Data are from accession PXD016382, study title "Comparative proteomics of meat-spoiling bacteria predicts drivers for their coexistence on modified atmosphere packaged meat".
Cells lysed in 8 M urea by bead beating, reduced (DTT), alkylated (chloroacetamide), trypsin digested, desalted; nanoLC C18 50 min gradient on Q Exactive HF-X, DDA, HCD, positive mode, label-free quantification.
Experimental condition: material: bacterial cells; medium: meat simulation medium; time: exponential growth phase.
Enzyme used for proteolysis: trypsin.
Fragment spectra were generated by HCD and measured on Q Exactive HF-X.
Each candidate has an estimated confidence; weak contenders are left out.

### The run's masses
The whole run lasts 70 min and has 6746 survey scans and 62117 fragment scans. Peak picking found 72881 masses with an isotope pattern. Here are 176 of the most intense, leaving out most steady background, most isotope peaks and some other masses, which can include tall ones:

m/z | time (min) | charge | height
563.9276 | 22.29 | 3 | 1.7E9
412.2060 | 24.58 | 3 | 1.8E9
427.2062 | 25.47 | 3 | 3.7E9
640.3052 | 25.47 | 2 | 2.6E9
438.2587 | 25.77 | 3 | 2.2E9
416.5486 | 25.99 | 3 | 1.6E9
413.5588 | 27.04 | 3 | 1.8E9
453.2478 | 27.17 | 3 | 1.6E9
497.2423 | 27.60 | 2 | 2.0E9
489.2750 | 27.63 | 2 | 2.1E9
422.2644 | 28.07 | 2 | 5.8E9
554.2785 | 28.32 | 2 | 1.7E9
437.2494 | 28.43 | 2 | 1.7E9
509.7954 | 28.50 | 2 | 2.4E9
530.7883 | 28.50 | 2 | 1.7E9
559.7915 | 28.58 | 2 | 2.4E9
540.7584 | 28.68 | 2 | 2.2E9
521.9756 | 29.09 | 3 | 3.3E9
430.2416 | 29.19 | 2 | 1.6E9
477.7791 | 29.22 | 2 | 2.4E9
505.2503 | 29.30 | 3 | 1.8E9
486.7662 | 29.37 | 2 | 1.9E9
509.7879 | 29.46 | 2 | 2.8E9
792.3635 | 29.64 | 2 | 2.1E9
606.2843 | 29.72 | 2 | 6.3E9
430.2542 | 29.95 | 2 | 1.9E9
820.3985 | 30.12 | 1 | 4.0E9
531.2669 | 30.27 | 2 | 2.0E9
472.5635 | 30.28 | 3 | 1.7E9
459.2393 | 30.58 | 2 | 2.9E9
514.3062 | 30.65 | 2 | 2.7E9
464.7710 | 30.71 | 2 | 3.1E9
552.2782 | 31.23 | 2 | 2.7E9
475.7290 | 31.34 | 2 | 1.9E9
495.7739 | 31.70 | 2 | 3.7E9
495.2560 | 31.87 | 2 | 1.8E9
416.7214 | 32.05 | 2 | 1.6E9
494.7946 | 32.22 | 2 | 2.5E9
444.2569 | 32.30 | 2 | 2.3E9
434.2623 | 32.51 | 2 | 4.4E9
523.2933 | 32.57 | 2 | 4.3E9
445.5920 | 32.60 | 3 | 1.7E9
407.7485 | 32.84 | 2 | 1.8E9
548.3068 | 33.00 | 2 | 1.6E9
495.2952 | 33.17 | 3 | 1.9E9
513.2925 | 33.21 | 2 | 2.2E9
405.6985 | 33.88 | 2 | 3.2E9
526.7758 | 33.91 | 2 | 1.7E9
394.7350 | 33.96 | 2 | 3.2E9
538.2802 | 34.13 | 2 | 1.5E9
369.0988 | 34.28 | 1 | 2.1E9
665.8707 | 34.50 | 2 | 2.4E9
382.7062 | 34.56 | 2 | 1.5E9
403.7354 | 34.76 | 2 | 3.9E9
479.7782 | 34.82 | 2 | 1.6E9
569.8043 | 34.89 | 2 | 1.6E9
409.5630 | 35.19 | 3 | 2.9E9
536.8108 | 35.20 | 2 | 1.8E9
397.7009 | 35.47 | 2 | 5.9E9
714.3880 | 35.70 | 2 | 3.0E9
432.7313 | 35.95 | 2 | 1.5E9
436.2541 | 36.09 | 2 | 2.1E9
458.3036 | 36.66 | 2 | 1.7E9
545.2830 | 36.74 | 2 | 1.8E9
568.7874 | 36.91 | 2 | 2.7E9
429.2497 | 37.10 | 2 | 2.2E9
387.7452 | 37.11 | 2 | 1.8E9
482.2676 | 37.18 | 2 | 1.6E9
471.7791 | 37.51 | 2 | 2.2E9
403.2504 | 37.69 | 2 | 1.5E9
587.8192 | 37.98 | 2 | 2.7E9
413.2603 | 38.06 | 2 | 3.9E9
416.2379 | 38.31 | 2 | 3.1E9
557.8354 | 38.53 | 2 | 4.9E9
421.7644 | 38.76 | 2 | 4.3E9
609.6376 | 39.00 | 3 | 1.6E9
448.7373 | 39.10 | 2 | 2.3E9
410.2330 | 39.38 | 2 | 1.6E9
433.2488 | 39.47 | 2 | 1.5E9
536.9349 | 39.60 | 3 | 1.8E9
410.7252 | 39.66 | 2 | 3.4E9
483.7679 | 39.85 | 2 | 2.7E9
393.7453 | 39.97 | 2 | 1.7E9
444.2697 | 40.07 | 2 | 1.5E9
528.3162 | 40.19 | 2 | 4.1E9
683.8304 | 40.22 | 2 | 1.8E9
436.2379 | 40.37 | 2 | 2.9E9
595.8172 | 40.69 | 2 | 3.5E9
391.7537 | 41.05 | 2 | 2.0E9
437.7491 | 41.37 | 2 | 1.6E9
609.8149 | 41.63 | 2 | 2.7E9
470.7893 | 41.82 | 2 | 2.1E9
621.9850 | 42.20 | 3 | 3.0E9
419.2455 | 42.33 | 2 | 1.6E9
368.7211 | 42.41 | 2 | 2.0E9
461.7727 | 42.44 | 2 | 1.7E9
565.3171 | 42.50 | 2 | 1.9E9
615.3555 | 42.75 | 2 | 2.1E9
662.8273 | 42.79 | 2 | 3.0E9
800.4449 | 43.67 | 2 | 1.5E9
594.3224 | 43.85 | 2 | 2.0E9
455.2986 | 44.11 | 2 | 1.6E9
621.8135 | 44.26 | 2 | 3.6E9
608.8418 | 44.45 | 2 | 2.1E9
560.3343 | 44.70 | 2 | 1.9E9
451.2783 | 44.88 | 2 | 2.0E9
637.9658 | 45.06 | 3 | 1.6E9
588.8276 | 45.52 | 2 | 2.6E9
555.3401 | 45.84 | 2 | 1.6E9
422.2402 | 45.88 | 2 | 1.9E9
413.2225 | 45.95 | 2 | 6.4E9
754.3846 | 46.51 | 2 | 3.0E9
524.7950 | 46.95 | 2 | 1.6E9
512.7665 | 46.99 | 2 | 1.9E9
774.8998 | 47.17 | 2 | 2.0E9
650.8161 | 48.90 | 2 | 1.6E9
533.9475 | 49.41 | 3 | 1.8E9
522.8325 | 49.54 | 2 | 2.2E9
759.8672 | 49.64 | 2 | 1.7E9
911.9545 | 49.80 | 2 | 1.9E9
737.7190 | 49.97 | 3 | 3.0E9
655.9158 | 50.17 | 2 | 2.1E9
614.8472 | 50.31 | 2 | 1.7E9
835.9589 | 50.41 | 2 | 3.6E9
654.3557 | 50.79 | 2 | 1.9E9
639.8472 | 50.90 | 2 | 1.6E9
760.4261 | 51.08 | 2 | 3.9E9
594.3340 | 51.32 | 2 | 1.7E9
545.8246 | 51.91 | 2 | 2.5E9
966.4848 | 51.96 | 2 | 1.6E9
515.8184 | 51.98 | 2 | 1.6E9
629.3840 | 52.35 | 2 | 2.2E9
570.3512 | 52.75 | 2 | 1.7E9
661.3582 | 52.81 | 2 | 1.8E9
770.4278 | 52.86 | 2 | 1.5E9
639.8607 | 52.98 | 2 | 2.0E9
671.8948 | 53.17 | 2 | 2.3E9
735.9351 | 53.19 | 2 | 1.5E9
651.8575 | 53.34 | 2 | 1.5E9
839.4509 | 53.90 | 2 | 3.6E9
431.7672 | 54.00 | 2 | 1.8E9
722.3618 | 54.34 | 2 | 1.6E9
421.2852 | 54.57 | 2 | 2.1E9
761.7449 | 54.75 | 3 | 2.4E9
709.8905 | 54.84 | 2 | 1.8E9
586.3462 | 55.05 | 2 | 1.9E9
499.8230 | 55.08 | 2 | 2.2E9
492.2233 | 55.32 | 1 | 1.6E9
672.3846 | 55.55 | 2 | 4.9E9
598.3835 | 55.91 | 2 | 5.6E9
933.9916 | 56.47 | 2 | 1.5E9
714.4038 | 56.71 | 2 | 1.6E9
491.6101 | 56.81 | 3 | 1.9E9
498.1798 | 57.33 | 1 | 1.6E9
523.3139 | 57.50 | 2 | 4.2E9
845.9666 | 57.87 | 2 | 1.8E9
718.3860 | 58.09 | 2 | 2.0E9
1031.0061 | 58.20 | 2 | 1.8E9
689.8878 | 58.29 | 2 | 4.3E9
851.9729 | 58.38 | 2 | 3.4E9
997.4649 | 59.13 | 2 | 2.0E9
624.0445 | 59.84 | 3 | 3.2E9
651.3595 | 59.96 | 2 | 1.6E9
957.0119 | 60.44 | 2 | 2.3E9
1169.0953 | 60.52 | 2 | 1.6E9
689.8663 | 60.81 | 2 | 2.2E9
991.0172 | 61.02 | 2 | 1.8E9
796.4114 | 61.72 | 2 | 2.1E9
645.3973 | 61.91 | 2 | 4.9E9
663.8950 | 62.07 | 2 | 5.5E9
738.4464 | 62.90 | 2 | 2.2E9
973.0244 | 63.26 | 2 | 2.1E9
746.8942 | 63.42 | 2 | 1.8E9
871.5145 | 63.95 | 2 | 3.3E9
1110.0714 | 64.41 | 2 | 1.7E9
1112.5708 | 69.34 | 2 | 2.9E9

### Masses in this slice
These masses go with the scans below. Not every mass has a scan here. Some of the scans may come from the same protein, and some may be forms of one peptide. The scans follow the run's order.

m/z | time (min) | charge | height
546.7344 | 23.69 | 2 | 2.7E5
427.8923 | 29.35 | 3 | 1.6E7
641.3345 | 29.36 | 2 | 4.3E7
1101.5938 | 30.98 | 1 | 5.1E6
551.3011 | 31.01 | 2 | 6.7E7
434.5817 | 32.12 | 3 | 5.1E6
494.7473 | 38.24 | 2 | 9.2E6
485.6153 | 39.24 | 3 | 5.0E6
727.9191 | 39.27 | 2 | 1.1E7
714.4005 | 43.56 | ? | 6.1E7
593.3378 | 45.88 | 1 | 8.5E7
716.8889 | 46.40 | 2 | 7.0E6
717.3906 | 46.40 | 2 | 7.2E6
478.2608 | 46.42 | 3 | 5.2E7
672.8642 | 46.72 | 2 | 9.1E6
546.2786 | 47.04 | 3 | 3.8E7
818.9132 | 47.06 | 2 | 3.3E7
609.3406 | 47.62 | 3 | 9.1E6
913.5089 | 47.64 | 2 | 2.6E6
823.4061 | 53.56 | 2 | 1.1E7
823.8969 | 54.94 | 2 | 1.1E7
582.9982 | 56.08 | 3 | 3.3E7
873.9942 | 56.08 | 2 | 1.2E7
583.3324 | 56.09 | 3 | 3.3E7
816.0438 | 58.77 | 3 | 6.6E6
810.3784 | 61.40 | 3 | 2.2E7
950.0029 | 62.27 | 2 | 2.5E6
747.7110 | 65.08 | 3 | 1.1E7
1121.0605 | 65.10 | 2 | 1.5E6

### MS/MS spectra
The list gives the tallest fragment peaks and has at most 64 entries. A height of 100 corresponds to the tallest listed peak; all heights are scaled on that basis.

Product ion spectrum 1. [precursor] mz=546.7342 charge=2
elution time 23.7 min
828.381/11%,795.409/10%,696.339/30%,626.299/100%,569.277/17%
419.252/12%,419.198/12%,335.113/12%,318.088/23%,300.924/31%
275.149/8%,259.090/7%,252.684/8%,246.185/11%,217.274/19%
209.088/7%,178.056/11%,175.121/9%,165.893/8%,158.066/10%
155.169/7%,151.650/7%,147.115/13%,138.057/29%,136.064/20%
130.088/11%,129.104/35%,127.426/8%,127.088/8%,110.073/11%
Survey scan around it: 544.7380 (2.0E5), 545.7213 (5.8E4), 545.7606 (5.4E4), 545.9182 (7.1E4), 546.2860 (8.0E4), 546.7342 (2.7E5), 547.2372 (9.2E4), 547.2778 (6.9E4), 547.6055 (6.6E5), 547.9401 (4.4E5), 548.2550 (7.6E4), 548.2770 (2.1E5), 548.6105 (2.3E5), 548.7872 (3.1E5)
ID: none found

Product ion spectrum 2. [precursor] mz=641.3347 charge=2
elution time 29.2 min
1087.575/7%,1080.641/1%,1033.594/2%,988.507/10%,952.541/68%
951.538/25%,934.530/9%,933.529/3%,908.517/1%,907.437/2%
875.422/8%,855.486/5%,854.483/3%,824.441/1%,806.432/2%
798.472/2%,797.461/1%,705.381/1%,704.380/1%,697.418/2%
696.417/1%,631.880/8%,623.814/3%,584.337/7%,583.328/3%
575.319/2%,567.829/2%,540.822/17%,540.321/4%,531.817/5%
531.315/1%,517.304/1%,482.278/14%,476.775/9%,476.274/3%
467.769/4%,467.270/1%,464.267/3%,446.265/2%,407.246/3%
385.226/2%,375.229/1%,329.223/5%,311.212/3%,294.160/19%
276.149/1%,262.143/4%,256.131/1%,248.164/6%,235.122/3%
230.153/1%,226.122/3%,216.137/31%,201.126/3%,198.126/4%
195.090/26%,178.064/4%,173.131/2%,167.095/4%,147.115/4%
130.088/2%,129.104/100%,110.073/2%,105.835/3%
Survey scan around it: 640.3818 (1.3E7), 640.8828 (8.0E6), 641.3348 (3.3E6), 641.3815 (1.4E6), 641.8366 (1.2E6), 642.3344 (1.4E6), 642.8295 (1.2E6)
ID: GHVIGQDEAIDK (prob. 99%)
Protein: ATP-dependent Clp protease ATP-binding subunit (CKN69_08040, A0A5F0MEA2)
Annotated peaks: {"y1 +K": 147.115, "y2 +D": 262.143, "y3 +I": 375.229, "y4 +A": 446.265, "y8": 875.422, "y9 +I": 988.507, "y10 +V": 1087.575, "b2 +GH": 195.090, "b3 +V": 294.160, "b4 +I": 407.246, "b5 +G": 464.267, "b9": 907.437, "y1-H2O": 129.104, "y1-NH3": 130.088, "b3-H2O": 276.149, "a2": 167.095, "Imm-H": 110.073}

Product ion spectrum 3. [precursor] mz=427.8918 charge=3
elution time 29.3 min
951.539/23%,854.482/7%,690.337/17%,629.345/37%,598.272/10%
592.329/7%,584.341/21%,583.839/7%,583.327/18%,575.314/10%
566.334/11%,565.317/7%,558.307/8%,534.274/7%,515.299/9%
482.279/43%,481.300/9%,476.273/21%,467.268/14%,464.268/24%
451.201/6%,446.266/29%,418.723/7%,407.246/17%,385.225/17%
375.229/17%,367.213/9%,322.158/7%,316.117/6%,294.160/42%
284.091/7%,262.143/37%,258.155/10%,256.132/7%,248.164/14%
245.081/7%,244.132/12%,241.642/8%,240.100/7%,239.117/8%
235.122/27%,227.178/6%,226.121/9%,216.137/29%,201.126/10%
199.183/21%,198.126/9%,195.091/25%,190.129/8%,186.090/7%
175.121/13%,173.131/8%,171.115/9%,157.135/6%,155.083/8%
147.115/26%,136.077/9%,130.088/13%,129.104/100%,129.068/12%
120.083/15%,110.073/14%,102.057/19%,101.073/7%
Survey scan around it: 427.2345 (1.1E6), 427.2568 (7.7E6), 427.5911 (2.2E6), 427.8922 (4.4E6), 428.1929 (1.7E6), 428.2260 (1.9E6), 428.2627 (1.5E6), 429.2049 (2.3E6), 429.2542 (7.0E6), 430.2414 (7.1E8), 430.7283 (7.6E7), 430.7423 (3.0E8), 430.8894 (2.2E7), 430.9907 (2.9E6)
Same neutral mass as scan 2, in a different charge state and at about the same time. Recurring here: that scan's b2, b3, b4, b5, y1, y2, y3 and y4.
ID: GHVIGQDEAIDK (prob. 99%)
Protein: ATP-dependent Clp protease ATP-binding subunit (CKN69_08040, A0A5F0MEA2)
Annotated peaks: {"y1 +K": 147.115, "y2 +D": 262.143, "y3 +I": 375.229, "y4 +A": 446.266, "y5 +E": 575.314, "y6 +D": 690.337, "b2 +GH": 195.091, "b3 +V": 294.160, "b4 +I": 407.246, "b5 +G": 464.268, "b6 +Q": 592.329, "y1-H2O": 129.104, "y1-NH3": 130.088, "y2-H2O": 244.132, "internal-DEA": 316.117, "Imm-Q": 101.073, "Imm-E": 102.057, "Imm-H": 110.073}

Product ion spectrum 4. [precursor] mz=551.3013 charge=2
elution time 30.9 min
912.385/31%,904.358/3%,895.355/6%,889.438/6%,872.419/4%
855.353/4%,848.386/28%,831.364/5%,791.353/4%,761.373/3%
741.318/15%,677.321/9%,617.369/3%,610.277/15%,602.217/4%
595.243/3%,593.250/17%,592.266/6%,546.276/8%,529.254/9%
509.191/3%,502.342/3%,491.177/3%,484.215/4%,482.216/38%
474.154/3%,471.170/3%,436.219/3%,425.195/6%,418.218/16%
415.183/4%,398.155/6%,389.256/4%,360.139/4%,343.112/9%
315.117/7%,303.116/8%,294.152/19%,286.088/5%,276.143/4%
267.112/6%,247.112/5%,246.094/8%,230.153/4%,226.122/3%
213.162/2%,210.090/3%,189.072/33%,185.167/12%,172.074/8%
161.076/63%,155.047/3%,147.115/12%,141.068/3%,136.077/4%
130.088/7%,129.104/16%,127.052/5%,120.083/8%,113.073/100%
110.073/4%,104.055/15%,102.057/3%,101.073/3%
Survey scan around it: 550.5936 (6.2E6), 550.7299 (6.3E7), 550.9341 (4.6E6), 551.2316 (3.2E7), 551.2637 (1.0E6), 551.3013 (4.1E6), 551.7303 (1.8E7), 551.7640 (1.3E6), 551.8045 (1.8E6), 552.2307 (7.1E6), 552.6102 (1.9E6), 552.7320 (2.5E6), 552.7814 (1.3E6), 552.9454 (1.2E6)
ID: VIQEQIEDK (prob. 85%)
Protein: ATP-dependent Clp protease ATP-binding subunit (CKN69_08040, A0A5F0MEA2)
Annotated peaks: {"y1 +K": 147.115, "y6": 761.373, "y7 +Q": 889.438, "b2 +VI": 213.162, "y1-NH3": 130.088, "y7-H2O^2": 436.219, "a2": 185.167}

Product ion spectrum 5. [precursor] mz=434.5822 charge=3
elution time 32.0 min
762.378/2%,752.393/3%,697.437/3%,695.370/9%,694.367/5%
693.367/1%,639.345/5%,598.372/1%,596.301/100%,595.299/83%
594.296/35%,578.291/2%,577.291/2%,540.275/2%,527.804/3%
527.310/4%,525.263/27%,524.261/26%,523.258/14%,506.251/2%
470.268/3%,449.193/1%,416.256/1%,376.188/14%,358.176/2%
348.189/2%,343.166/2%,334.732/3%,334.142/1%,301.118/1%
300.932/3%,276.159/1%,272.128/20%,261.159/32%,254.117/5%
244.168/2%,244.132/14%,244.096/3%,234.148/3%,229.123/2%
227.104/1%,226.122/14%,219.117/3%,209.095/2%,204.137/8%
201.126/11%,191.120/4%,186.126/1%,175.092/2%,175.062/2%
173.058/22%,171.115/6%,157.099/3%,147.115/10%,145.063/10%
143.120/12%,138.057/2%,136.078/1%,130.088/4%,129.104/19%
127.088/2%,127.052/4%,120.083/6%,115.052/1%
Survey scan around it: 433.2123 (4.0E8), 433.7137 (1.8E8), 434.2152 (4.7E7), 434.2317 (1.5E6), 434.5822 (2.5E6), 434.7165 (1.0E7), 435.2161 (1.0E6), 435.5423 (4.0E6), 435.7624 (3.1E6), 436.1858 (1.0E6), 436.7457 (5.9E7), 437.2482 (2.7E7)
ID: unknown

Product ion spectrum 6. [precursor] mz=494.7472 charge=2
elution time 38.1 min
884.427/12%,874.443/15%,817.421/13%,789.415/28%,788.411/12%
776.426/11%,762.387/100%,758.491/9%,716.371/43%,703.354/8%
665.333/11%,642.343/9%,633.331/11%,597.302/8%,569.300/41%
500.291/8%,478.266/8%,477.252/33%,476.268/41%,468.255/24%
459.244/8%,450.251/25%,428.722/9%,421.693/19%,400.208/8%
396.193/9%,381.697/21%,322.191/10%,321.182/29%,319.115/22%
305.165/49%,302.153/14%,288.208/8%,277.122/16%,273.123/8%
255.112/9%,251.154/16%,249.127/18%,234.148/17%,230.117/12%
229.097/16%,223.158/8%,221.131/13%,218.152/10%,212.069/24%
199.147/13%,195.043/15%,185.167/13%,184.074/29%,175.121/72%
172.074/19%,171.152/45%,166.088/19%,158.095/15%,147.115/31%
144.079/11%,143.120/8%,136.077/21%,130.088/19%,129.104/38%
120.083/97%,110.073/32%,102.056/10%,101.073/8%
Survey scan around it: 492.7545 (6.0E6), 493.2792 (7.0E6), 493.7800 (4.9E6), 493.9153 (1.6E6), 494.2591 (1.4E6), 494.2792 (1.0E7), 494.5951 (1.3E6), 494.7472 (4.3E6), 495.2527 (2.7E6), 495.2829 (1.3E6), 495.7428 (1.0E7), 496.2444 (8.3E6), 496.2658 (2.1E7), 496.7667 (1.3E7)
ID: NGTFTFSSK (prob. 99%)
Protein: DUF956 family protein (MX635_12650, A0A2R8A4C9)
Annotated peaks: {"y1 +K": 147.115, "y2 +S": 234.148, "y3 +S": 321.182, "y4 +F": 468.255, "y5 +T": 569.300, "y6 +F": 716.371, "y7 +T": 817.421, "y8 +G": 874.443, "b2 +NG": 172.074, "b3 +T": 273.123, "y1-H2O": 129.104, "y1-NH3": 130.088, "y7-H2O^2": 400.208, "y8-H2O^2": 428.722, "b3-H2O": 255.112, "a2": 144.079, "Imm-F": 120.083}

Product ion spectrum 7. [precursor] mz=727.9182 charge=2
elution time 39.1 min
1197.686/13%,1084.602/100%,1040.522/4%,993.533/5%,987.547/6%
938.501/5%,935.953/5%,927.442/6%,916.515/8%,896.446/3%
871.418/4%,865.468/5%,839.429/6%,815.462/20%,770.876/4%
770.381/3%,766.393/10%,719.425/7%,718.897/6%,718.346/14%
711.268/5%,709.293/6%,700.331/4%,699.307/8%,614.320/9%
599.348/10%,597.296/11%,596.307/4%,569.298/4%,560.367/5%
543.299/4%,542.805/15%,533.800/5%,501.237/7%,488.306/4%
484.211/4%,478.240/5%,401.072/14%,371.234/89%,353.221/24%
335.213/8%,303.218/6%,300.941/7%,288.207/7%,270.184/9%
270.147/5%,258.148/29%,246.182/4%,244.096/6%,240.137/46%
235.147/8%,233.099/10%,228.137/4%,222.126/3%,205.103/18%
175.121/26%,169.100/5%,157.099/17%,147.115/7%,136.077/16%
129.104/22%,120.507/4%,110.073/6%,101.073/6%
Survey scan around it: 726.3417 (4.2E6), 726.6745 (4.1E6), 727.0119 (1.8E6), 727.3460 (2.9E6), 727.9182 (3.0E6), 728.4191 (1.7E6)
ID: EKLPATPTEEIVK (prob. 99%)
Protein: ATP-dependent Clp protease ATP-binding subunit (CKN69_08040, A0A5F0MEA2)
Annotated peaks: {"y1 +K": 147.115, "y2 +V": 246.182, "y7": 815.462, "y8 +T": 916.515, "y9 +A": 987.547, "y10 +P": 1084.602, "y10^2": 542.805, "y11 +L": 1197.686, "y11^2": 599.348, "b2 +EK": 258.148, "b3 +L": 371.234, "y1-H2O": 129.104, "y10-H2O^2": 533.800, "b2-H2O": 240.137, "b3-H2O": 353.221, "b7-H2O": 719.425, "internal-PA": 169.100, "internal-PAT": 270.147, "internal-PATPTE": 597.296}

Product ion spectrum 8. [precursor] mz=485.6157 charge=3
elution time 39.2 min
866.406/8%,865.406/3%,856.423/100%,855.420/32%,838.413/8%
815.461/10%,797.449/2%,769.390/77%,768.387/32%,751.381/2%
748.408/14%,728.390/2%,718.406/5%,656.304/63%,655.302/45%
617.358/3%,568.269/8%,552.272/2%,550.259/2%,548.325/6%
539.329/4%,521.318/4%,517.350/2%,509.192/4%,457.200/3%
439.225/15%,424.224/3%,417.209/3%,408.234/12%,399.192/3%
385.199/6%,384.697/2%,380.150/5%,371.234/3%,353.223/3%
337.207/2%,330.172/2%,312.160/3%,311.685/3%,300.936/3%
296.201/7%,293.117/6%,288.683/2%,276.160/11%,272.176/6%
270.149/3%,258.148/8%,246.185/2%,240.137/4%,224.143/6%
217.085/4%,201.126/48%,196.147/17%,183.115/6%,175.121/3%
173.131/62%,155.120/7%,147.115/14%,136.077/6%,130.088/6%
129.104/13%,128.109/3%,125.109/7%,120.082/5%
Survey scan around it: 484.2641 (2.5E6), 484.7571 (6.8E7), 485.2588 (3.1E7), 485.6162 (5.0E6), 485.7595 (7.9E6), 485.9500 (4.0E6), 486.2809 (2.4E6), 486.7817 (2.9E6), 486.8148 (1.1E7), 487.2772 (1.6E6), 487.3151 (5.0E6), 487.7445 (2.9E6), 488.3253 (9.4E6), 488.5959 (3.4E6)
Same neutral mass as scan 7, in a different charge state and at about the same time. Recurring here: that scan's b2, b3, y1, y2 and y7.
ID: EKLPATPTEEIVK (prob. 90%)
Protein: ATP-dependent Clp protease ATP-binding subunit (CKN69_08040, A0A5F0MEA2)
Annotated peaks: {"y1 +K": 147.115, "y2 +V": 246.185, "y5 +EEI": 617.358, "y6 +T": 718.406, "y7 +P": 815.461, "y7^2": 408.234, "b2 +EK": 258.148, "b3 +L": 371.234, "b5 +PA": 539.329, "y1-H2O": 129.104, "y1-NH3": 130.088, "y7-H2O": 797.449, "b2-H2O": 240.137, "b3-H2O": 353.223, "b5-H2O": 521.318, "b6-H2O^2": 311.685}
Further peaks fit a co-eluting peptide: LSISEYEK/2 at m/z 484.76, with b2 201.126, y2 276.160, y3 439.225, y4 568.269, y5 655.302, y6 768.387, y7 855.420

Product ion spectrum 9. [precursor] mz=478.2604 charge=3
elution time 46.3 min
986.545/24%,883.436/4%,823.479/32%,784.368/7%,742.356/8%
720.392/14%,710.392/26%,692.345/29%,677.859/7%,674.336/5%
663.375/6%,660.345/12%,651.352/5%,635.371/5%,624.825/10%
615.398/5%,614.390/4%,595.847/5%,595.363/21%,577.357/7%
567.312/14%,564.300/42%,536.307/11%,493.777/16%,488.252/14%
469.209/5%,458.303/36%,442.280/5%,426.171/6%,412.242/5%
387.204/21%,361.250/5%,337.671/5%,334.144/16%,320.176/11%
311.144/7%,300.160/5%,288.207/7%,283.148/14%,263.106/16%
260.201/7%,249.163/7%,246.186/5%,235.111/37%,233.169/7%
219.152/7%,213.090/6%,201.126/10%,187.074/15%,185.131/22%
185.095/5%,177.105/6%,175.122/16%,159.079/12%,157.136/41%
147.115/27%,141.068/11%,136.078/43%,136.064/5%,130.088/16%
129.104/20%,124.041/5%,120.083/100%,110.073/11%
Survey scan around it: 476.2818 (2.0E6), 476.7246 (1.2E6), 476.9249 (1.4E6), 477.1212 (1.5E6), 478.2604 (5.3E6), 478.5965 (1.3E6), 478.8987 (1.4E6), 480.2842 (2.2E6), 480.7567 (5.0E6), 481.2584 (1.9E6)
ID: IADFYLDHPTIK (prob. 99%)
Protein: ATP-dependent Clp protease ATP-binding subunit (CKN69_08040, A0A5F0MEA2)
Annotated peaks: {"y1 +K": 147.115, "y2 +I": 260.201, "y3 +T": 361.250, "y4 +P": 458.303, "y5 +H": 595.363, "y6 +D": 710.392, "y7 +L": 823.479, "y7^2": 412.242, "y8 +Y": 986.545, "y8^2": 493.777, "y9^2 +F": 567.312, "y10^2 +D": 624.825, "y11^2 +A": 660.345, "b2 +IA": 185.131, "b3 +D": 300.160, "y1-H2O": 129.104, "y1-NH3": 130.088, "y5-H2O": 577.357, "a2": 157.136, "internal-AD-CO": 159.079, "internal-AD": 187.074, "internal-DF-CO": 235.111, "internal-DF": 263.106, "internal-FY-CO": 283.148, "internal-FY": 311.144, "internal-ADF": 334.144, "internal-DFY": 426.171, "Imm-H": 110.073, "Imm-F": 120.083, "Imm-Y": 136.078}

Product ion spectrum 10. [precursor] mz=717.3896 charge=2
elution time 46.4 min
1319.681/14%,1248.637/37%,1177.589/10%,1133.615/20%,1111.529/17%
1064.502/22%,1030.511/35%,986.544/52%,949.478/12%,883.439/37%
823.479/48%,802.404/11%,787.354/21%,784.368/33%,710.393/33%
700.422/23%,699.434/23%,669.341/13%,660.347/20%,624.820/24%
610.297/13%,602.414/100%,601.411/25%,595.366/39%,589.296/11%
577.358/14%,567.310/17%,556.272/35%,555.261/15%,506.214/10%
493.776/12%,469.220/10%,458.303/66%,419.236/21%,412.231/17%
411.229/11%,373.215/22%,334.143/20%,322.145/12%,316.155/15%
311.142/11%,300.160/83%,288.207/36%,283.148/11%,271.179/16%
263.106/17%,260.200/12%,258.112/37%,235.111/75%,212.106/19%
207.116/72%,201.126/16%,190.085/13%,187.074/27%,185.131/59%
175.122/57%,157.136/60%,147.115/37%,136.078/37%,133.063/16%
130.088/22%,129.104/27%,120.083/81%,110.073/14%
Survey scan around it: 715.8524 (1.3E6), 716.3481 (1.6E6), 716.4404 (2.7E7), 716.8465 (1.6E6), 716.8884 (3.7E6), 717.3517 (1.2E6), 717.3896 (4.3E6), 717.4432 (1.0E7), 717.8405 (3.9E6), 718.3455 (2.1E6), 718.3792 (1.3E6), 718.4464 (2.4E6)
ID: IADFYLDHPTIK as its M+1 isotope (prob. 99%)
Protein: ATP-dependent Clp protease ATP-binding subunit (CKN69_08040, A0A5F0MEA2)
Annotated peaks: {"y1 +K": 147.115, "y2 +I": 260.200, "y4 +PT": 458.303, "y5 +H": 595.366, "y6 +D": 710.393, "y7 +L": 823.479, "y8 +Y": 986.544, "y8^2": 493.776, "y9 +F": 1133.615, "y9^2": 567.310, "y10 +D": 1248.637, "y10^2": 624.820, "y11 +A": 1319.681, "y11^2": 660.347, "b2 +IA": 185.131, "b3 +D": 300.160, "b5 +FY": 610.297, "y1-H2O": 129.104, "y1-NH3": 130.088, "y5-H2O": 577.358, "a2": 157.136, "internal-AD": 187.074, "internal-DF-CO": 235.111, "internal-DF": 263.106, "internal-FY-CO": 283.148, "internal-FY": 311.142, "internal-ADF": 334.143, "Imm-H": 110.073, "Imm-F": 120.083, "Imm-Y": 136.078}

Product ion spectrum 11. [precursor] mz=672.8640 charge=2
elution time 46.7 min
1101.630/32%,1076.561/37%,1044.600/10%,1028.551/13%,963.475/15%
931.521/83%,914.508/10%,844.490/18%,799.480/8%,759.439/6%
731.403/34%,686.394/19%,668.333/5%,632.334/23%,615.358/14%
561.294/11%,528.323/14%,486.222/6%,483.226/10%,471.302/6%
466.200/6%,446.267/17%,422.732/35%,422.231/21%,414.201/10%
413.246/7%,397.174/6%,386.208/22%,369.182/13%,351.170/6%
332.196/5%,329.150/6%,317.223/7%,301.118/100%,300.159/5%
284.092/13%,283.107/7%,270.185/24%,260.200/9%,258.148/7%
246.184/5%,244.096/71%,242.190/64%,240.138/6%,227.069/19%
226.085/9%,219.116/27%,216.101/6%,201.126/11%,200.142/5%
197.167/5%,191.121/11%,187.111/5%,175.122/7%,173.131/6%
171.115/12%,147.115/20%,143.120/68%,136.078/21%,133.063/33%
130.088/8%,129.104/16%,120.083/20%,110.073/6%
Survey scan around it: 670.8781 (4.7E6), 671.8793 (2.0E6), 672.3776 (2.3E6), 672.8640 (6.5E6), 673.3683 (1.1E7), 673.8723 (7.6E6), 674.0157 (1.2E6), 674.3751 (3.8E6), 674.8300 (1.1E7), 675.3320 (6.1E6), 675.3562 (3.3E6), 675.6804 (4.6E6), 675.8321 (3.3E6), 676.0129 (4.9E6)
ID: DQGISIVADEAVK (prob. 99%)
Protein: ATP-dependent Clp protease ATP-binding subunit (CKN69_08040, A0A5F0MEA2)
Annotated peaks: {"y1 +K": 147.115, "y2 +V": 246.184, "y3 +A": 317.223, "y4 +E": 446.267, "y5 +D": 561.294, "y6 +A": 632.334, "y7 +V": 731.403, "y8 +I": 844.490, "y9 +S": 931.521, "y10 +I": 1044.600, "y11 +G": 1101.630, "b2 +DQ": 244.096, "b3 +G": 301.118, "b4 +I": 414.201, "y1-H2O": 129.104, "y1-NH3": 130.088, "b2-H2O": 226.085, "b2-NH3": 227.069, "b3-H2O": 283.107, "b3-NH3": 284.092, "b4-NH3": 397.174, "b5-H2O": 483.226, "a2": 216.101, "a4": 386.208, "internal-GI-CO": 143.120, "internal-GI": 171.115, "internal-IS-CO": 173.131, "internal-IS": 201.126, "internal-GIS-H2O": 240.138, "internal-GIS": 258.148, "internal-EAV": 300.159}

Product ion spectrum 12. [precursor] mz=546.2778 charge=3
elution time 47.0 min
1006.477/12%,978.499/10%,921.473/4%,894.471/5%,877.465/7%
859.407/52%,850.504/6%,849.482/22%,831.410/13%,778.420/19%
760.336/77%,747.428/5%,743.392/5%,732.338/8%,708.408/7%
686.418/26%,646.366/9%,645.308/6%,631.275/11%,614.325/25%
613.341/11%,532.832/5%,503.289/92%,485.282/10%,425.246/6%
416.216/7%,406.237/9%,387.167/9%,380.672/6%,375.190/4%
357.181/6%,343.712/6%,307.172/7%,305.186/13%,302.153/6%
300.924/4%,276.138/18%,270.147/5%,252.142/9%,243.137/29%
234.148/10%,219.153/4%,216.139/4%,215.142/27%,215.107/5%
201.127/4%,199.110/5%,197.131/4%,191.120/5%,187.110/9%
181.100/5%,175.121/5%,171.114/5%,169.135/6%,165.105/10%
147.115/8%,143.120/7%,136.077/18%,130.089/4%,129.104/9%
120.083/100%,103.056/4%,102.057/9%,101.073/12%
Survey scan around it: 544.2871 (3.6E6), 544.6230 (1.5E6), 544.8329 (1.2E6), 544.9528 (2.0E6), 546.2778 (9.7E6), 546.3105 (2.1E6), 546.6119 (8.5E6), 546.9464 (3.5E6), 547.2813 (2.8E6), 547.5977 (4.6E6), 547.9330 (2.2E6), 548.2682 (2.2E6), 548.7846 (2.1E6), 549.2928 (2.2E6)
ID: DDRPFEVFQPTASK (prob. 99%)
Protein: DUF1033 domain-containing protein (CKN69_12535, A0A2R8A1L2)
Annotated peaks: {"y1 +K": 147.115, "y2 +S": 234.148, "y3 +A": 305.186, "y4 +T": 406.237, "y5 +P": 503.289, "y7 +FQ": 778.420, "b3 +DDR": 387.167, "b6 +PFE": 760.336, "b6^2": 380.672, "b7 +V": 859.407, "b8 +F": 1006.477, "y1-H2O": 129.104, "y1-NH3": 130.089, "y2-H2O": 216.139, "y5-H2O": 485.282, "y6-H2O": 613.341, "y6-NH3": 614.325, "y6-H2O^2": 307.172, "a6": 732.338, "a7": 831.410, "internal-PT-CO": 171.114, "internal-PT-H2O": 181.100, "internal-PT": 199.110, "internal-PTA": 270.147, "internal-FQ": 276.138, "internal-PTAS": 357.181, "Imm-Q": 101.073, "Imm-E": 102.057, "Imm-F": 120.083}

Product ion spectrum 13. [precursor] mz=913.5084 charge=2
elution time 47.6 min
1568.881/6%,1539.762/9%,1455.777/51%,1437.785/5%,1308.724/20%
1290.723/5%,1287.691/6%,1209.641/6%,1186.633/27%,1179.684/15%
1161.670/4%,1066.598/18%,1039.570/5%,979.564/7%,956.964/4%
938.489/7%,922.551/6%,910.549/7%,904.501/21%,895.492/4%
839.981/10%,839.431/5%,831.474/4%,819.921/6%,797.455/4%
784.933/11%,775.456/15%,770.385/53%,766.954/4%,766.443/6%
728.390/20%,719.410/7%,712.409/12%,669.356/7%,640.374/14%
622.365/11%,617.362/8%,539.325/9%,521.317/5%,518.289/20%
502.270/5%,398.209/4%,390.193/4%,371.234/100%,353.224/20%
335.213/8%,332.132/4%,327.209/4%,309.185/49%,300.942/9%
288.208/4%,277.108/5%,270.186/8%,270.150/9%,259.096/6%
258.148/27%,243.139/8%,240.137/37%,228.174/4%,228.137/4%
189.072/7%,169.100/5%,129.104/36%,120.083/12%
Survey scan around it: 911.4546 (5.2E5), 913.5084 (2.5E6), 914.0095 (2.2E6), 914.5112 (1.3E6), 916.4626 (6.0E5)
Against scan 8, this peptide measures about 371.18 Da heavier. The peaks in common include that scan's b2, b3 and b5. Shifted by that mass: that scan's y1 to 518.289 (y4 here), y2 to 617.362 (y5 here), y7 to 1186.633 (y10 here).
ID: EKLPATPTEEIVKIEE (prob. 99%)
Protein: ATP-dependent Clp protease ATP-binding subunit (CKN69_08040, A0A5F0MEA2)
Annotated peaks: {"y2 +EE": 277.108, "y3 +I": 390.193, "y4 +K": 518.289, "y5 +V": 617.362, "y10": 1186.633, "y11 +T": 1287.691, "y13 +PA": 1455.777, "y13^2": 728.390, "y14 +L": 1568.881, "y14^2": 784.933, "b2 +EK": 258.148, "b3 +L": 371.234, "b5 +PA": 539.325, "b6 +T": 640.374, "b11": 1209.641, "b12 +V": 1308.724, "b14^2 +KI": 775.456, "b15^2 +E": 839.981, "y2-H2O": 259.096, "y13-H2O": 1437.785, "b2-H2O": 240.137, "b3-H2O": 353.224, "b5-H2O": 521.317, "b6-H2O": 622.365, "b7-H2O": 719.410, "b12-H2O": 1290.723, "b14-H2O^2": 766.443, "b14-NH3^2": 766.954, "b15-NH3^2": 831.474, "parent-H2O^2": 904.501, "internal-PA": 169.100, "internal-VK": 228.174, "internal-EI": 243.139, "internal-PAT": 270.150, "internal-PTEEIV": 669.356}

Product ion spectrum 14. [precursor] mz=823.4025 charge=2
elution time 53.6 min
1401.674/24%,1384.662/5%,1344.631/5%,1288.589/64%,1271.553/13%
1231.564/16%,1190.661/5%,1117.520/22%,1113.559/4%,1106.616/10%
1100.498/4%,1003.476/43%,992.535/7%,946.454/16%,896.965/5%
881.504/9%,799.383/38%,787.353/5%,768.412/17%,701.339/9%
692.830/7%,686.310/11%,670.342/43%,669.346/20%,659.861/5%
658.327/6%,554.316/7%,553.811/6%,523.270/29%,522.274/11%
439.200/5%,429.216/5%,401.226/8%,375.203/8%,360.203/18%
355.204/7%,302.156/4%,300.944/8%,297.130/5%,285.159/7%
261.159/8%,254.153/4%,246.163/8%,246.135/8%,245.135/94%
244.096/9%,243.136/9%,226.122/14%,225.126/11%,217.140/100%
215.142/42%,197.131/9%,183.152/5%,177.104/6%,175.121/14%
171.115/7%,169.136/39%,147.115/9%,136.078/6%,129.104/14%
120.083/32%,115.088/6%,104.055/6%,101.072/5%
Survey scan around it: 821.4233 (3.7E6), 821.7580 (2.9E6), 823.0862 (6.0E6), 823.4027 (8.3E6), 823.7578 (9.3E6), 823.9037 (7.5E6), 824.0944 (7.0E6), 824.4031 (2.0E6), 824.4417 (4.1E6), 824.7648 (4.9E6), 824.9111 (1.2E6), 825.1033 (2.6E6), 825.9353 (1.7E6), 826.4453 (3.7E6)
ID: IMIGNNGFEFYNAR (prob. 99%)
Protein: DUF956 family protein (MX635_12650, A0A2R8A4C9)
Annotated peaks: {"y1 +R": 175.121, "y2 +A": 246.163, "y3 +N": 360.203, "y4 +Y": 523.270, "y5 +F": 670.342, "y6 +E": 799.383, "y7 +F": 946.454, "y8 +G": 1003.476, "y9 +N": 1117.520, "y10 +N": 1231.564, "y11 +G": 1288.589, "y12 +I": 1401.674, "y12^2": 701.339, "b2 +IM": 245.135, "y9-NH3": 1100.498, "y11-NH3": 1271.553, "y12-NH3^2": 692.830, "a2": 217.140, "internal-IG": 171.115, "internal-IGN": 285.159, "internal-MIG": 302.156, "Imm-M": 104.055, "Imm-F": 120.083, "Imm-Y": 136.078}

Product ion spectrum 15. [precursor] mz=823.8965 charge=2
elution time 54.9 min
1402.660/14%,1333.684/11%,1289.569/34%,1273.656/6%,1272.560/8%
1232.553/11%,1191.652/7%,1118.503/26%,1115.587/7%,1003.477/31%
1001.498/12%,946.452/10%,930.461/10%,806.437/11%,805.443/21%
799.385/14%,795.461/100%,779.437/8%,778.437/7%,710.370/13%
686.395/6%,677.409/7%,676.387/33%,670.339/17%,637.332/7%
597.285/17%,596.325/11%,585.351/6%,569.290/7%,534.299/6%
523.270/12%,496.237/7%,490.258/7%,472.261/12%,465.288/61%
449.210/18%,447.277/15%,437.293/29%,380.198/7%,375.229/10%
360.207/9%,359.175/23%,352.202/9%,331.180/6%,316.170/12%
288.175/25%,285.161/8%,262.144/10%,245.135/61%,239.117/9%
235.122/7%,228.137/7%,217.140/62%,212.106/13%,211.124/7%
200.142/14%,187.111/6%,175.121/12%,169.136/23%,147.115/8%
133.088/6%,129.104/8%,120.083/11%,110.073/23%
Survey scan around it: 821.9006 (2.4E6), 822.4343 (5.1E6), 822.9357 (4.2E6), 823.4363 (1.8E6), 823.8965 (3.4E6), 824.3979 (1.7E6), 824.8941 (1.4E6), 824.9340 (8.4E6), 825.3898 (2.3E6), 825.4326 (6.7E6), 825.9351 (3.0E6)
Compared with scan 14, the neutral mass is about 0.99 Da heavier. Recurring here: that scan's b2, y1, y3, y4, y5, y6, y7 and y8. Shifted by that mass: scan 14's y9 to 1118.503, y10 to 1232.553, y11 to 1289.569, y12 to 1402.660.
ID: IMIGNN[+0.9840]GFEFYNAR (prob. 99%)
Protein: DUF956 family protein (MX635_12650, A0A2R8A4C9)
Annotated peaks: {"y1 +R": 175.121, "y3 +NA": 360.207, "y4 +Y": 523.270, "y5 +F": 670.339, "y6 +E": 799.385, "y7 +F": 946.452, "y8 +G": 1003.477, "y9 +N[+0.9840]": 1118.503, "y10 +N": 1232.553, "y11 +G": 1289.569, "y12 +I": 1402.660, "b2 +IM": 245.135, "a2": 217.140, "internal-IGN": 285.161, "Imm-F": 120.083}

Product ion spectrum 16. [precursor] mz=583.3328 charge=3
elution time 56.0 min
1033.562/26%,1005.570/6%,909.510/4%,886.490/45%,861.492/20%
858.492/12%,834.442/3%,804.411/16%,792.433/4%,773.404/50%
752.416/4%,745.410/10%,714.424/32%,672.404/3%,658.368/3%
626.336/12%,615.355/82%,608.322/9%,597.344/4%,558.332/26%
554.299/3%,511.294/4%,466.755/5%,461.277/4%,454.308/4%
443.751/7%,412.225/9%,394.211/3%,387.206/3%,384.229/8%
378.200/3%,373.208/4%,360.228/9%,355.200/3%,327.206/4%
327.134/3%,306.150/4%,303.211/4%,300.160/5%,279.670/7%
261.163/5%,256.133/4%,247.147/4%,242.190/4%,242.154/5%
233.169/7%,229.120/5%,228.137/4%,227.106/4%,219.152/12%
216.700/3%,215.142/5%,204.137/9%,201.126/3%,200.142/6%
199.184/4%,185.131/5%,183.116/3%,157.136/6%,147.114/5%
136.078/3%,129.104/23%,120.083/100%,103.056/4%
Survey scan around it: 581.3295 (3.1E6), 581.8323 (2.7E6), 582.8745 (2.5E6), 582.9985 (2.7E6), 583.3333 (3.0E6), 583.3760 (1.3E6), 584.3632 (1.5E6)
ID: DRPIGSFLFVGPTGVGK as its M+1 isotope (prob. 99%)
Protein: ATP-dependent Clp protease ATP-binding subunit (CKN69_08040, A0A5F0MEA2)
Annotated peaks: {"y1 +K": 147.114, "y2 +G": 204.137, "y4 +GV": 360.228, "y5 +T": 461.277, "y6 +P": 558.332, "y6^2": 279.670, "y7 +G": 615.355, "y8 +V": 714.424, "y9 +F": 861.492, "b6": 626.336, "b7 +F": 773.404, "b7^2": 387.206, "b8 +L": 886.490, "b8^2": 443.751, "b9 +F": 1033.562, "y1-H2O": 129.104, "y7-H2O": 597.344, "b6-H2O": 608.322, "b7-H2O^2": 378.200, "b16-NH3^2": 792.433, "a7": 745.410, "a8": 858.492, "a9": 1005.570, "internal-FV-CO": 219.152, "internal-FL-CO": 233.169, "internal-FV": 247.147, "internal-GPT": 256.133, "internal-FL": 261.163, "internal-PIGS": 355.200, "internal-PTGVG": 412.225, "Imm-F": 120.083}

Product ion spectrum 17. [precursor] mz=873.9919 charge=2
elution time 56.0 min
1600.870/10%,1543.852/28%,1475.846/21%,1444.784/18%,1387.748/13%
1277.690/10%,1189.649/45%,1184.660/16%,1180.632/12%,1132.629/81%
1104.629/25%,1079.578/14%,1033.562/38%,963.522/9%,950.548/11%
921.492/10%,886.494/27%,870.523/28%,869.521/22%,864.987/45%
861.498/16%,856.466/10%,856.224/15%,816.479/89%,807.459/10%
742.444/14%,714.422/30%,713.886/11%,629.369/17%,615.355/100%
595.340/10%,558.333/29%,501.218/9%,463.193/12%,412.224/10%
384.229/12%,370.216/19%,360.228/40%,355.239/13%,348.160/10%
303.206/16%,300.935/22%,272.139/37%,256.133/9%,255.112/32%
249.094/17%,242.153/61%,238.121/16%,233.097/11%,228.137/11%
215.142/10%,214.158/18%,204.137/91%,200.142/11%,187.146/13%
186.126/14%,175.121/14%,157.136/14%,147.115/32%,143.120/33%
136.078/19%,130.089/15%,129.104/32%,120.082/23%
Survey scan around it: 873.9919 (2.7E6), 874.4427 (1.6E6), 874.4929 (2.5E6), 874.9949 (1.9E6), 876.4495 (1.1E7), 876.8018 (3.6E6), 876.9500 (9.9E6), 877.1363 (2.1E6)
ID: DRPIGSFLFVGPTGVGK (prob. 99%)
Protein: ATP-dependent Clp protease ATP-binding subunit (CKN69_08040, A0A5F0MEA2)
Annotated peaks: {"y1 +K": 147.115, "y2 +G": 204.137, "y3 +V": 303.206, "y4 +G": 360.228, "y6 +PT": 558.333, "y7 +G": 615.355, "y8 +V": 714.422, "y9 +F": 861.498, "y15": 1475.846, "y16^2 +R": 816.479, "b2 +DR": 272.139, "b8": 886.494, "b9 +F": 1033.562, "b10 +V": 1132.629, "b11 +G": 1189.649, "b13 +PT": 1387.748, "b14 +G": 1444.784, "b15 +V": 1543.852, "b16 +G": 1600.870, "y1-H2O": 129.104, "y1-NH3": 130.089, "y2-H2O": 186.126, "y11-NH3": 1104.629, "b2-NH3": 255.112, "b14-H2O^2": 713.886, "parent-H2O^2": 864.987, "internal-GPT-H2O": 238.121, "internal-GPT": 256.133, "internal-PTGVG": 412.224, "Imm-F": 120.082}

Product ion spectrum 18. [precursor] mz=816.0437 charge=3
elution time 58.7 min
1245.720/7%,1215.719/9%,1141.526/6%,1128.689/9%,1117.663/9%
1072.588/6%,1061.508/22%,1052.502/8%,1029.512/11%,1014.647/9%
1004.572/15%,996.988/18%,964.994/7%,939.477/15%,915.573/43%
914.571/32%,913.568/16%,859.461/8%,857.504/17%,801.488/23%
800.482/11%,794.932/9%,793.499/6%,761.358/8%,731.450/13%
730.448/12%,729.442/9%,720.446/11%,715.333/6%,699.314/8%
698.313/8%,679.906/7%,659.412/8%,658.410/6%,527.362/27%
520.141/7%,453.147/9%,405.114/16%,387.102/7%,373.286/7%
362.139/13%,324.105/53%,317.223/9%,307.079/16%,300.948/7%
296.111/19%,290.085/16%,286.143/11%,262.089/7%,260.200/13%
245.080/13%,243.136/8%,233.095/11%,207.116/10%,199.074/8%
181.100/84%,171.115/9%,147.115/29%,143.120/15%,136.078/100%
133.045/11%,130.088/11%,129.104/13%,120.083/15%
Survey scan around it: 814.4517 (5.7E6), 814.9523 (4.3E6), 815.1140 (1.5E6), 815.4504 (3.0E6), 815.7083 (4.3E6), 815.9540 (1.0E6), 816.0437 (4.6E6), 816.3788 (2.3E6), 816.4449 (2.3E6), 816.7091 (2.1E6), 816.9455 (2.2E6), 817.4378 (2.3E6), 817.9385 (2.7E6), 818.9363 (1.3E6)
ID: YC[+57.0215]EDC[+57.0215]EDDIQLFHSIM[+15.9949]LLK as its M+1 isotope (prob. 99%)
Protein: DUF1033 domain-containing protein (CKN69_12535, A0A2R8A1L2)
Annotated peaks: {"y1 +K": 147.115, "y2 +L": 260.200, "y3 +L": 373.286, "y6 +SIM[+15.9949]": 720.446, "y7 +H": 857.504, "y8 +F": 1004.572, "y9 +L": 1117.663, "y10 +Q": 1245.720, "y11^2 +I": 679.906, "y13^2 +DD": 794.932, "y14^2 +E": 859.461, "y15^2 +C[+57.0215]": 939.477, "y16^2 +D": 996.988, "y17^2 +E": 1061.508, "y18^2 +C[+57.0215]": 1141.526, "y18^3": 761.358, "b2 +YC[+57.0215]": 324.105, "b3 +E": 453.147, "y1-H2O": 129.104, "y1-NH3": 130.088, "y7-CH4SO": 793.499, "y16-CH4SO^2": 964.994, "y17-CH4SO^2": 1029.512, "y17-H2O^2": 1052.502, "a2": 296.111, "internal-ED": 245.080, "internal-C[+57.0215]E-CO": 262.089, "internal-C[+57.0215]E": 290.085, "internal-C[+57.0215]ED-H2O": 387.102, "internal-C[+57.0215]ED": 405.114, "internal-DC[+57.0215]ED": 520.141, "Imm-F": 120.083, "Imm-C(cam)": 133.045, "Imm-Y": 136.078}

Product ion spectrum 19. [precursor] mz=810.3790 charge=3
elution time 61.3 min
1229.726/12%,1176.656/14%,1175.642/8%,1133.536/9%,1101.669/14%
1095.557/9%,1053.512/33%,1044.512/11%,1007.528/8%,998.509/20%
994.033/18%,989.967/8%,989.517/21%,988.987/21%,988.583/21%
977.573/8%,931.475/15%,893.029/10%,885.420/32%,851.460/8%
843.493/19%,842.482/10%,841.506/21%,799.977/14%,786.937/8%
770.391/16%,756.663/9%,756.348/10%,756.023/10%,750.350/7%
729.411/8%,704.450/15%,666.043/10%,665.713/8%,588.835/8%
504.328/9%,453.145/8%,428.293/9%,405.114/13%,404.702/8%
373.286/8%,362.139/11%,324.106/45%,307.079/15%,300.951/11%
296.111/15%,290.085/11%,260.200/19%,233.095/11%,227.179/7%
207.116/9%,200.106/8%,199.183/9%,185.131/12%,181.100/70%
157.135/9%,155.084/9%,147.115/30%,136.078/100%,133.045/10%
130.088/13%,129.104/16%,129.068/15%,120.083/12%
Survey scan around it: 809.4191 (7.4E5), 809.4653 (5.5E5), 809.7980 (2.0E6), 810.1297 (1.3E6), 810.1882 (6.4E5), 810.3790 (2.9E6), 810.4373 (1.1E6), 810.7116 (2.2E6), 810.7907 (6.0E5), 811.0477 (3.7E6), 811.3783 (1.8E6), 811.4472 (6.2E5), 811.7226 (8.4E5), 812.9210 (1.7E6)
ID: YC[+57.0215]EDC[+57.0215]EDDIQLFHSIMLLK (prob. 99%)
Protein: DUF1033 domain-containing protein (CKN69_12535, A0A2R8A1L2)
Annotated peaks: {"y1 +K": 147.115, "y2 +L": 260.200, "y3 +L": 373.286, "y4 +M": 504.328, "y6 +SI": 704.450, "y7 +H": 841.506, "y8 +F": 988.583, "y9 +L": 1101.669, "y10 +Q": 1229.726, "y13^2 +DDI": 786.937, "y14^2 +E": 851.460, "y15^2 +C[+57.0215]": 931.475, "y16^2 +D": 988.987, "y17^2 +E": 1053.512, "y18^2 +C[+57.0215]": 1133.536, "y18^3": 756.023, "b2 +YC[+57.0215]": 324.106, "b3 +E": 453.145, "y1-H2O": 129.104, "y1-NH3": 130.088, "y17-H2O^2": 1044.512, "a2": 296.111, "internal-LL-CO": 199.183, "internal-LL": 227.179, "internal-C[+57.0215]E": 290.085, "internal-C[+57.0215]ED": 405.114, "Imm-F": 120.083, "Imm-C(cam)": 133.045, "Imm-Y": 136.078}

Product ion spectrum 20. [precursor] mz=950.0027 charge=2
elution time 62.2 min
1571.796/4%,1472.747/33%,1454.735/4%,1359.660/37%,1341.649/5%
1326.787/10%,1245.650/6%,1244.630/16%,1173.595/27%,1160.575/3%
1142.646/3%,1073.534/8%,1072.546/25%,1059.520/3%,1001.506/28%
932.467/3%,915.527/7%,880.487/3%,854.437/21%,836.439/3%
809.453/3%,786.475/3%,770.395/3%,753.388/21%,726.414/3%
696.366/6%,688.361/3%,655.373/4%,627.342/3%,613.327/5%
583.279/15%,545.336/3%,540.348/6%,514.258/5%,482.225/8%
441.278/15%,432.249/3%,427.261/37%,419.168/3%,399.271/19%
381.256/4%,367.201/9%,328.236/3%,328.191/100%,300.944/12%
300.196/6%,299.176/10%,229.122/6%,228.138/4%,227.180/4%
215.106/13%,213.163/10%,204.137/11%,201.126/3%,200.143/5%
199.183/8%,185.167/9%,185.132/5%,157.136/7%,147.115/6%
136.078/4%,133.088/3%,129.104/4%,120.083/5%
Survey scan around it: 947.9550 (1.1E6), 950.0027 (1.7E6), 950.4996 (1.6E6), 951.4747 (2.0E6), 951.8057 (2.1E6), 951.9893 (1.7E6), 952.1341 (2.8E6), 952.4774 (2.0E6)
ID: VDLVIDATAFTGLTDYGK (prob. 99%)
Protein: DUF956 family protein (MX635_12650, A0A2R8A4C9)
Annotated peaks: {"y1 +K": 147.115, "y2 +G": 204.137, "y3 +Y": 367.201, "y5 +TD": 583.279, "y6 +L": 696.366, "y7 +G": 753.388, "y8 +T": 854.437, "y9 +F": 1001.506, "y10 +A": 1072.546, "y11 +T": 1173.595, "y12 +A": 1244.630, "y13 +D": 1359.660, "y14 +I": 1472.747, "b2 +VD": 215.106, "b3 +L": 328.191, "b4 +V": 427.261, "b5 +I": 540.348, "b6 +D": 655.373, "b7 +A": 726.414, "y1-H2O": 129.104, "y13-H2O": 1341.649, "y14-H2O": 1454.735, "b8-H2O": 809.453, "b9-H2O": 880.487, "a3": 300.196, "internal-LV-CO": 185.167, "internal-DL-CO": 201.126, "internal-LV": 213.163, "internal-DL": 229.122, "internal-DLVI": 441.278, "Imm-F": 120.083, "Imm-Y": 136.078}

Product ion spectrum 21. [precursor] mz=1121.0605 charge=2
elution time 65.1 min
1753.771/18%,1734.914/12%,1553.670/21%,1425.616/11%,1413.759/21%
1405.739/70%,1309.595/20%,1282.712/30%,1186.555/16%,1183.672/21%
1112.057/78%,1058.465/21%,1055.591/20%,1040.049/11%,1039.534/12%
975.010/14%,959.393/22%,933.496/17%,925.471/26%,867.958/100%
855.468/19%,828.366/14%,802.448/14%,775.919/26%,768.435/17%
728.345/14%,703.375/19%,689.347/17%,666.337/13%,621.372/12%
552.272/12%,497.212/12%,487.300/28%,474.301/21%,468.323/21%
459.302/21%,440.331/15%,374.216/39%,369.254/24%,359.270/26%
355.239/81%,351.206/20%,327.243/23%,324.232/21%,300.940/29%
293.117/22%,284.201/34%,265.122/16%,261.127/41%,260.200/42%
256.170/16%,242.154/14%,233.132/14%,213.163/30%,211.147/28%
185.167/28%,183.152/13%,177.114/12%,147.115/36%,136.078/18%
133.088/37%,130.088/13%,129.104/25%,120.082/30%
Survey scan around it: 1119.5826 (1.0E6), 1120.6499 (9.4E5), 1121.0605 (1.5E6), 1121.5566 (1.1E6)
ID: EYVDPSHMVQSLSFFDVIK (prob. 99%)
Protein: DUF956 family protein (MX635_12650, A0A2R8A4C9)
Annotated peaks: {"y1 +K": 147.115, "y2 +I": 260.200, "y3 +V": 359.270, "y4 +D": 474.301, "y5 +F": 621.372, "y6 +F": 768.435, "y7 +S": 855.468, "y9 +SL": 1055.591, "y11 +VQ": 1282.712, "y12 +M": 1413.759, "y13^2 +H": 775.919, "y15 +PS": 1734.914, "y15^2": 867.958, "y16^2 +D": 925.471, "y17^2 +V": 975.010, "b2 +EY": 293.117, "b7": 828.366, "b8 +M": 959.393, "b9 +V": 1058.465, "y1-H2O": 129.104, "y1-NH3": 130.088, "b13-H2O^2": 728.345, "a2": 265.122, "parent-H2O^2": 1112.057, "internal-VI-CO": 185.167, "internal-VI": 213.163, "internal-SFFD": 497.212, "Imm-F": 120.082, "Imm-Y": 136.078}
Further peaks fit a co-eluting peptide: YPIISIEDGLDENDWEGFK/2 at m/z 1120.54, with b2 261.127, y3 351.206, b4 487.300, y5 666.337, y11 1309.595, y15 1753.771

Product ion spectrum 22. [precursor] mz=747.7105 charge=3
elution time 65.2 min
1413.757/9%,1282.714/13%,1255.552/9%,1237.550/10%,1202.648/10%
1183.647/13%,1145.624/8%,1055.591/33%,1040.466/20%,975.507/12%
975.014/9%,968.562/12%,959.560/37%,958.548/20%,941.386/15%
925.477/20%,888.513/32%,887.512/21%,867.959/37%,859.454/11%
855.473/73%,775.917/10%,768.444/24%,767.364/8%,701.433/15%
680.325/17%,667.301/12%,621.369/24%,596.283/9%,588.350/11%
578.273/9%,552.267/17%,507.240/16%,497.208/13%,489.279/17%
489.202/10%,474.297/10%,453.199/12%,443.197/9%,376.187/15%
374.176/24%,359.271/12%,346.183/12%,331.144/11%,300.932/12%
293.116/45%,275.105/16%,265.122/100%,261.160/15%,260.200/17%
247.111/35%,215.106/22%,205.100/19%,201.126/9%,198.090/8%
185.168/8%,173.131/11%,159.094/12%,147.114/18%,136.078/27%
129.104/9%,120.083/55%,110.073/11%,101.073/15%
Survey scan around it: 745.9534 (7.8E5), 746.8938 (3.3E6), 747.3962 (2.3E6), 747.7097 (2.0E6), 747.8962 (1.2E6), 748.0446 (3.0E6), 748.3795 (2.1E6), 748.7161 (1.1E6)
The same neutral mass as scan 21, at another charge and at about the same time. The peaks in common include that scan's y7, y9, y11, y12, y13^2, y15^2, y16^2 and y17^2.
ID: EYVDPSHMVQSLSFFDVIK (prob. 99%)
Protein: DUF956 family protein (MX635_12650, A0A2R8A4C9)
Annotated peaks: {"y1 +K": 147.114, "y2 +I": 260.200, "y3 +V": 359.271, "y4 +D": 474.297, "y5 +F": 621.369, "y6 +F": 768.444, "y7 +S": 855.473, "y8 +L": 968.562, "y9 +S": 1055.591, "y10 +Q": 1183.647, "y11 +V": 1282.714, "y12 +M": 1413.757, "y13^2 +H": 775.917, "y15^2 +PS": 867.959, "y16^2 +D": 925.477, "y17^2 +V": 975.014, "b2 +EY": 293.116, "y1-H2O": 129.104, "y15-NH3^2": 859.454, "b2-H2O": 275.105, "b3-H2O": 374.176, "b4-H2O": 489.202, "b8-H2O": 941.386, "b9-H2O": 1040.466, "b11-H2O": 1255.552, "a2": 265.122, "internal-SL-CO": 173.131, "internal-SL": 201.126, "internal-VD": 215.106, "internal-PSHM": 453.199, "internal-SFFD": 497.208, "internal-PSHMV": 552.267, "internal-PSHMVQ": 680.325, "Imm-Q": 101.073, "Imm-H": 110.073, "Imm-F": 120.083, "Imm-Y": 136.078, "y17^2+i": 975.507}
Further peaks fit a co-eluting peptide: FGSGWAWLVLDGGK/2 at m/z 746.89, with b2 205.100, y3 261.160, y4 376.187, y7 701.433, y8 887.512, y9 958.548

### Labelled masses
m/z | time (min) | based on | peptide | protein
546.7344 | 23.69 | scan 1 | unlabelled | -
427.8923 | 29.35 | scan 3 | GHVIGQDEAIDK | ATP-dependent Clp protease ATP-binding subunit (A0A5F0MEA2)
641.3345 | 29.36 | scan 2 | GHVIGQDEAIDK | ATP-dependent Clp protease ATP-binding subunit (A0A5F0MEA2)
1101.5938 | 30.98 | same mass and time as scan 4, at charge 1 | VIQEQIEDK | ATP-dependent Clp protease ATP-binding subunit (A0A5F0MEA2)
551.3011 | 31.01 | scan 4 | VIQEQIEDK | ATP-dependent Clp protease ATP-binding subunit (A0A5F0MEA2)
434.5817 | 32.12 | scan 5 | unlabelled | -
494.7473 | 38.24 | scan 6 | NGTFTFSSK | DUF956 family protein (A0A2R8A4C9)
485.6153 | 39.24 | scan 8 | EKLPATPTEEIVK | ATP-dependent Clp protease ATP-binding subunit (A0A5F0MEA2)
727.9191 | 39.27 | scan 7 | EKLPATPTEEIVK | ATP-dependent Clp protease ATP-binding subunit (A0A5F0MEA2)
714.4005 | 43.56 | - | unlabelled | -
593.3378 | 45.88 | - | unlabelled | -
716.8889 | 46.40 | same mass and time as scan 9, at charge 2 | IADFYLDHPTIK | ATP-dependent Clp protease ATP-binding subunit (A0A5F0MEA2)
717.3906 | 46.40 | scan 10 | IADFYLDHPTIK as its M+1 isotope | ATP-dependent Clp protease ATP-binding subunit (A0A5F0MEA2)
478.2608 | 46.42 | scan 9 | IADFYLDHPTIK | ATP-dependent Clp protease ATP-binding subunit (A0A5F0MEA2)
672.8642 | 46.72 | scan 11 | DQGISIVADEAVK | ATP-dependent Clp protease ATP-binding subunit (A0A5F0MEA2)
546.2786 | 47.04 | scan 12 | DDRPFEVFQPTASK | DUF1033 domain-containing protein (A0A2R8A1L2)
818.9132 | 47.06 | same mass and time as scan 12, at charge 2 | DDRPFEVFQPTASK | DUF1033 domain-containing protein (A0A2R8A1L2)
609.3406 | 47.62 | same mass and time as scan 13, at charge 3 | EKLPATPTEEIVKIEE | ATP-dependent Clp protease ATP-binding subunit (A0A5F0MEA2)
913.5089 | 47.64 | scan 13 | EKLPATPTEEIVKIEE | ATP-dependent Clp protease ATP-binding subunit (A0A5F0MEA2)
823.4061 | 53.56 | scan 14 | IMIGNNGFEFYNAR | DUF956 family protein (A0A2R8A4C9)
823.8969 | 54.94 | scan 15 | IMIGNN[+0.9840]GFEFYNAR | DUF956 family protein (A0A2R8A4C9)
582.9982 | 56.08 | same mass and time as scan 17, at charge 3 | DRPIGSFLFVGPTGVGK | ATP-dependent Clp protease ATP-binding subunit (A0A5F0MEA2)
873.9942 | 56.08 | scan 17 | DRPIGSFLFVGPTGVGK | ATP-dependent Clp protease ATP-binding subunit (A0A5F0MEA2)
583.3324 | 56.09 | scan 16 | DRPIGSFLFVGPTGVGK as its M+1 isotope | ATP-dependent Clp protease ATP-binding subunit (A0A5F0MEA2)
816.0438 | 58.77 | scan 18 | YC[+57.0215]EDC[+57.0215]EDDIQLFHSIM[+15.9949]LLK as its M+1 isotope | DUF1033 domain-containing protein (A0A2R8A1L2)
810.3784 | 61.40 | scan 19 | YC[+57.0215]EDC[+57.0215]EDDIQLFHSIMLLK | DUF1033 domain-containing protein (A0A2R8A1L2)
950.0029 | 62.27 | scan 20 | VDLVIDATAFTGLTDYGK | DUF956 family protein (A0A2R8A4C9)
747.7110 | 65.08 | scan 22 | EYVDPSHMVQSLSFFDVIK | DUF956 family protein (A0A2R8A4C9)
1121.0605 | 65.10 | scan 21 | EYVDPSHMVQSLSFFDVIK | DUF956 family protein (A0A2R8A4C9)

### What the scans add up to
- Scans 2, 3, 4, 7, 8, 9, 10, 11, 13, 16 and 17: 7 peptides of ATP-dependent Clp protease ATP-binding subunit (CKN69_08040, A0A5F0MEA2). These scans cover residues 437-448, 464-480, 658-670, 690-710 and 728-743 of its 743 residues.
- Scans 6, 14, 15, 20, 21 and 22: 4 peptides of DUF956 family protein (MX635_12650, A0A2R8A4C9). These scans cover residues 9-40, 77-85 and 96-114 of its 126 residues.
- Scans 12, 18 and 19: 2 peptides of DUF1033 domain-containing protein (CKN69_12535, A0A2R8A1L2). These scans cover residues 72-104 of its 104 residues.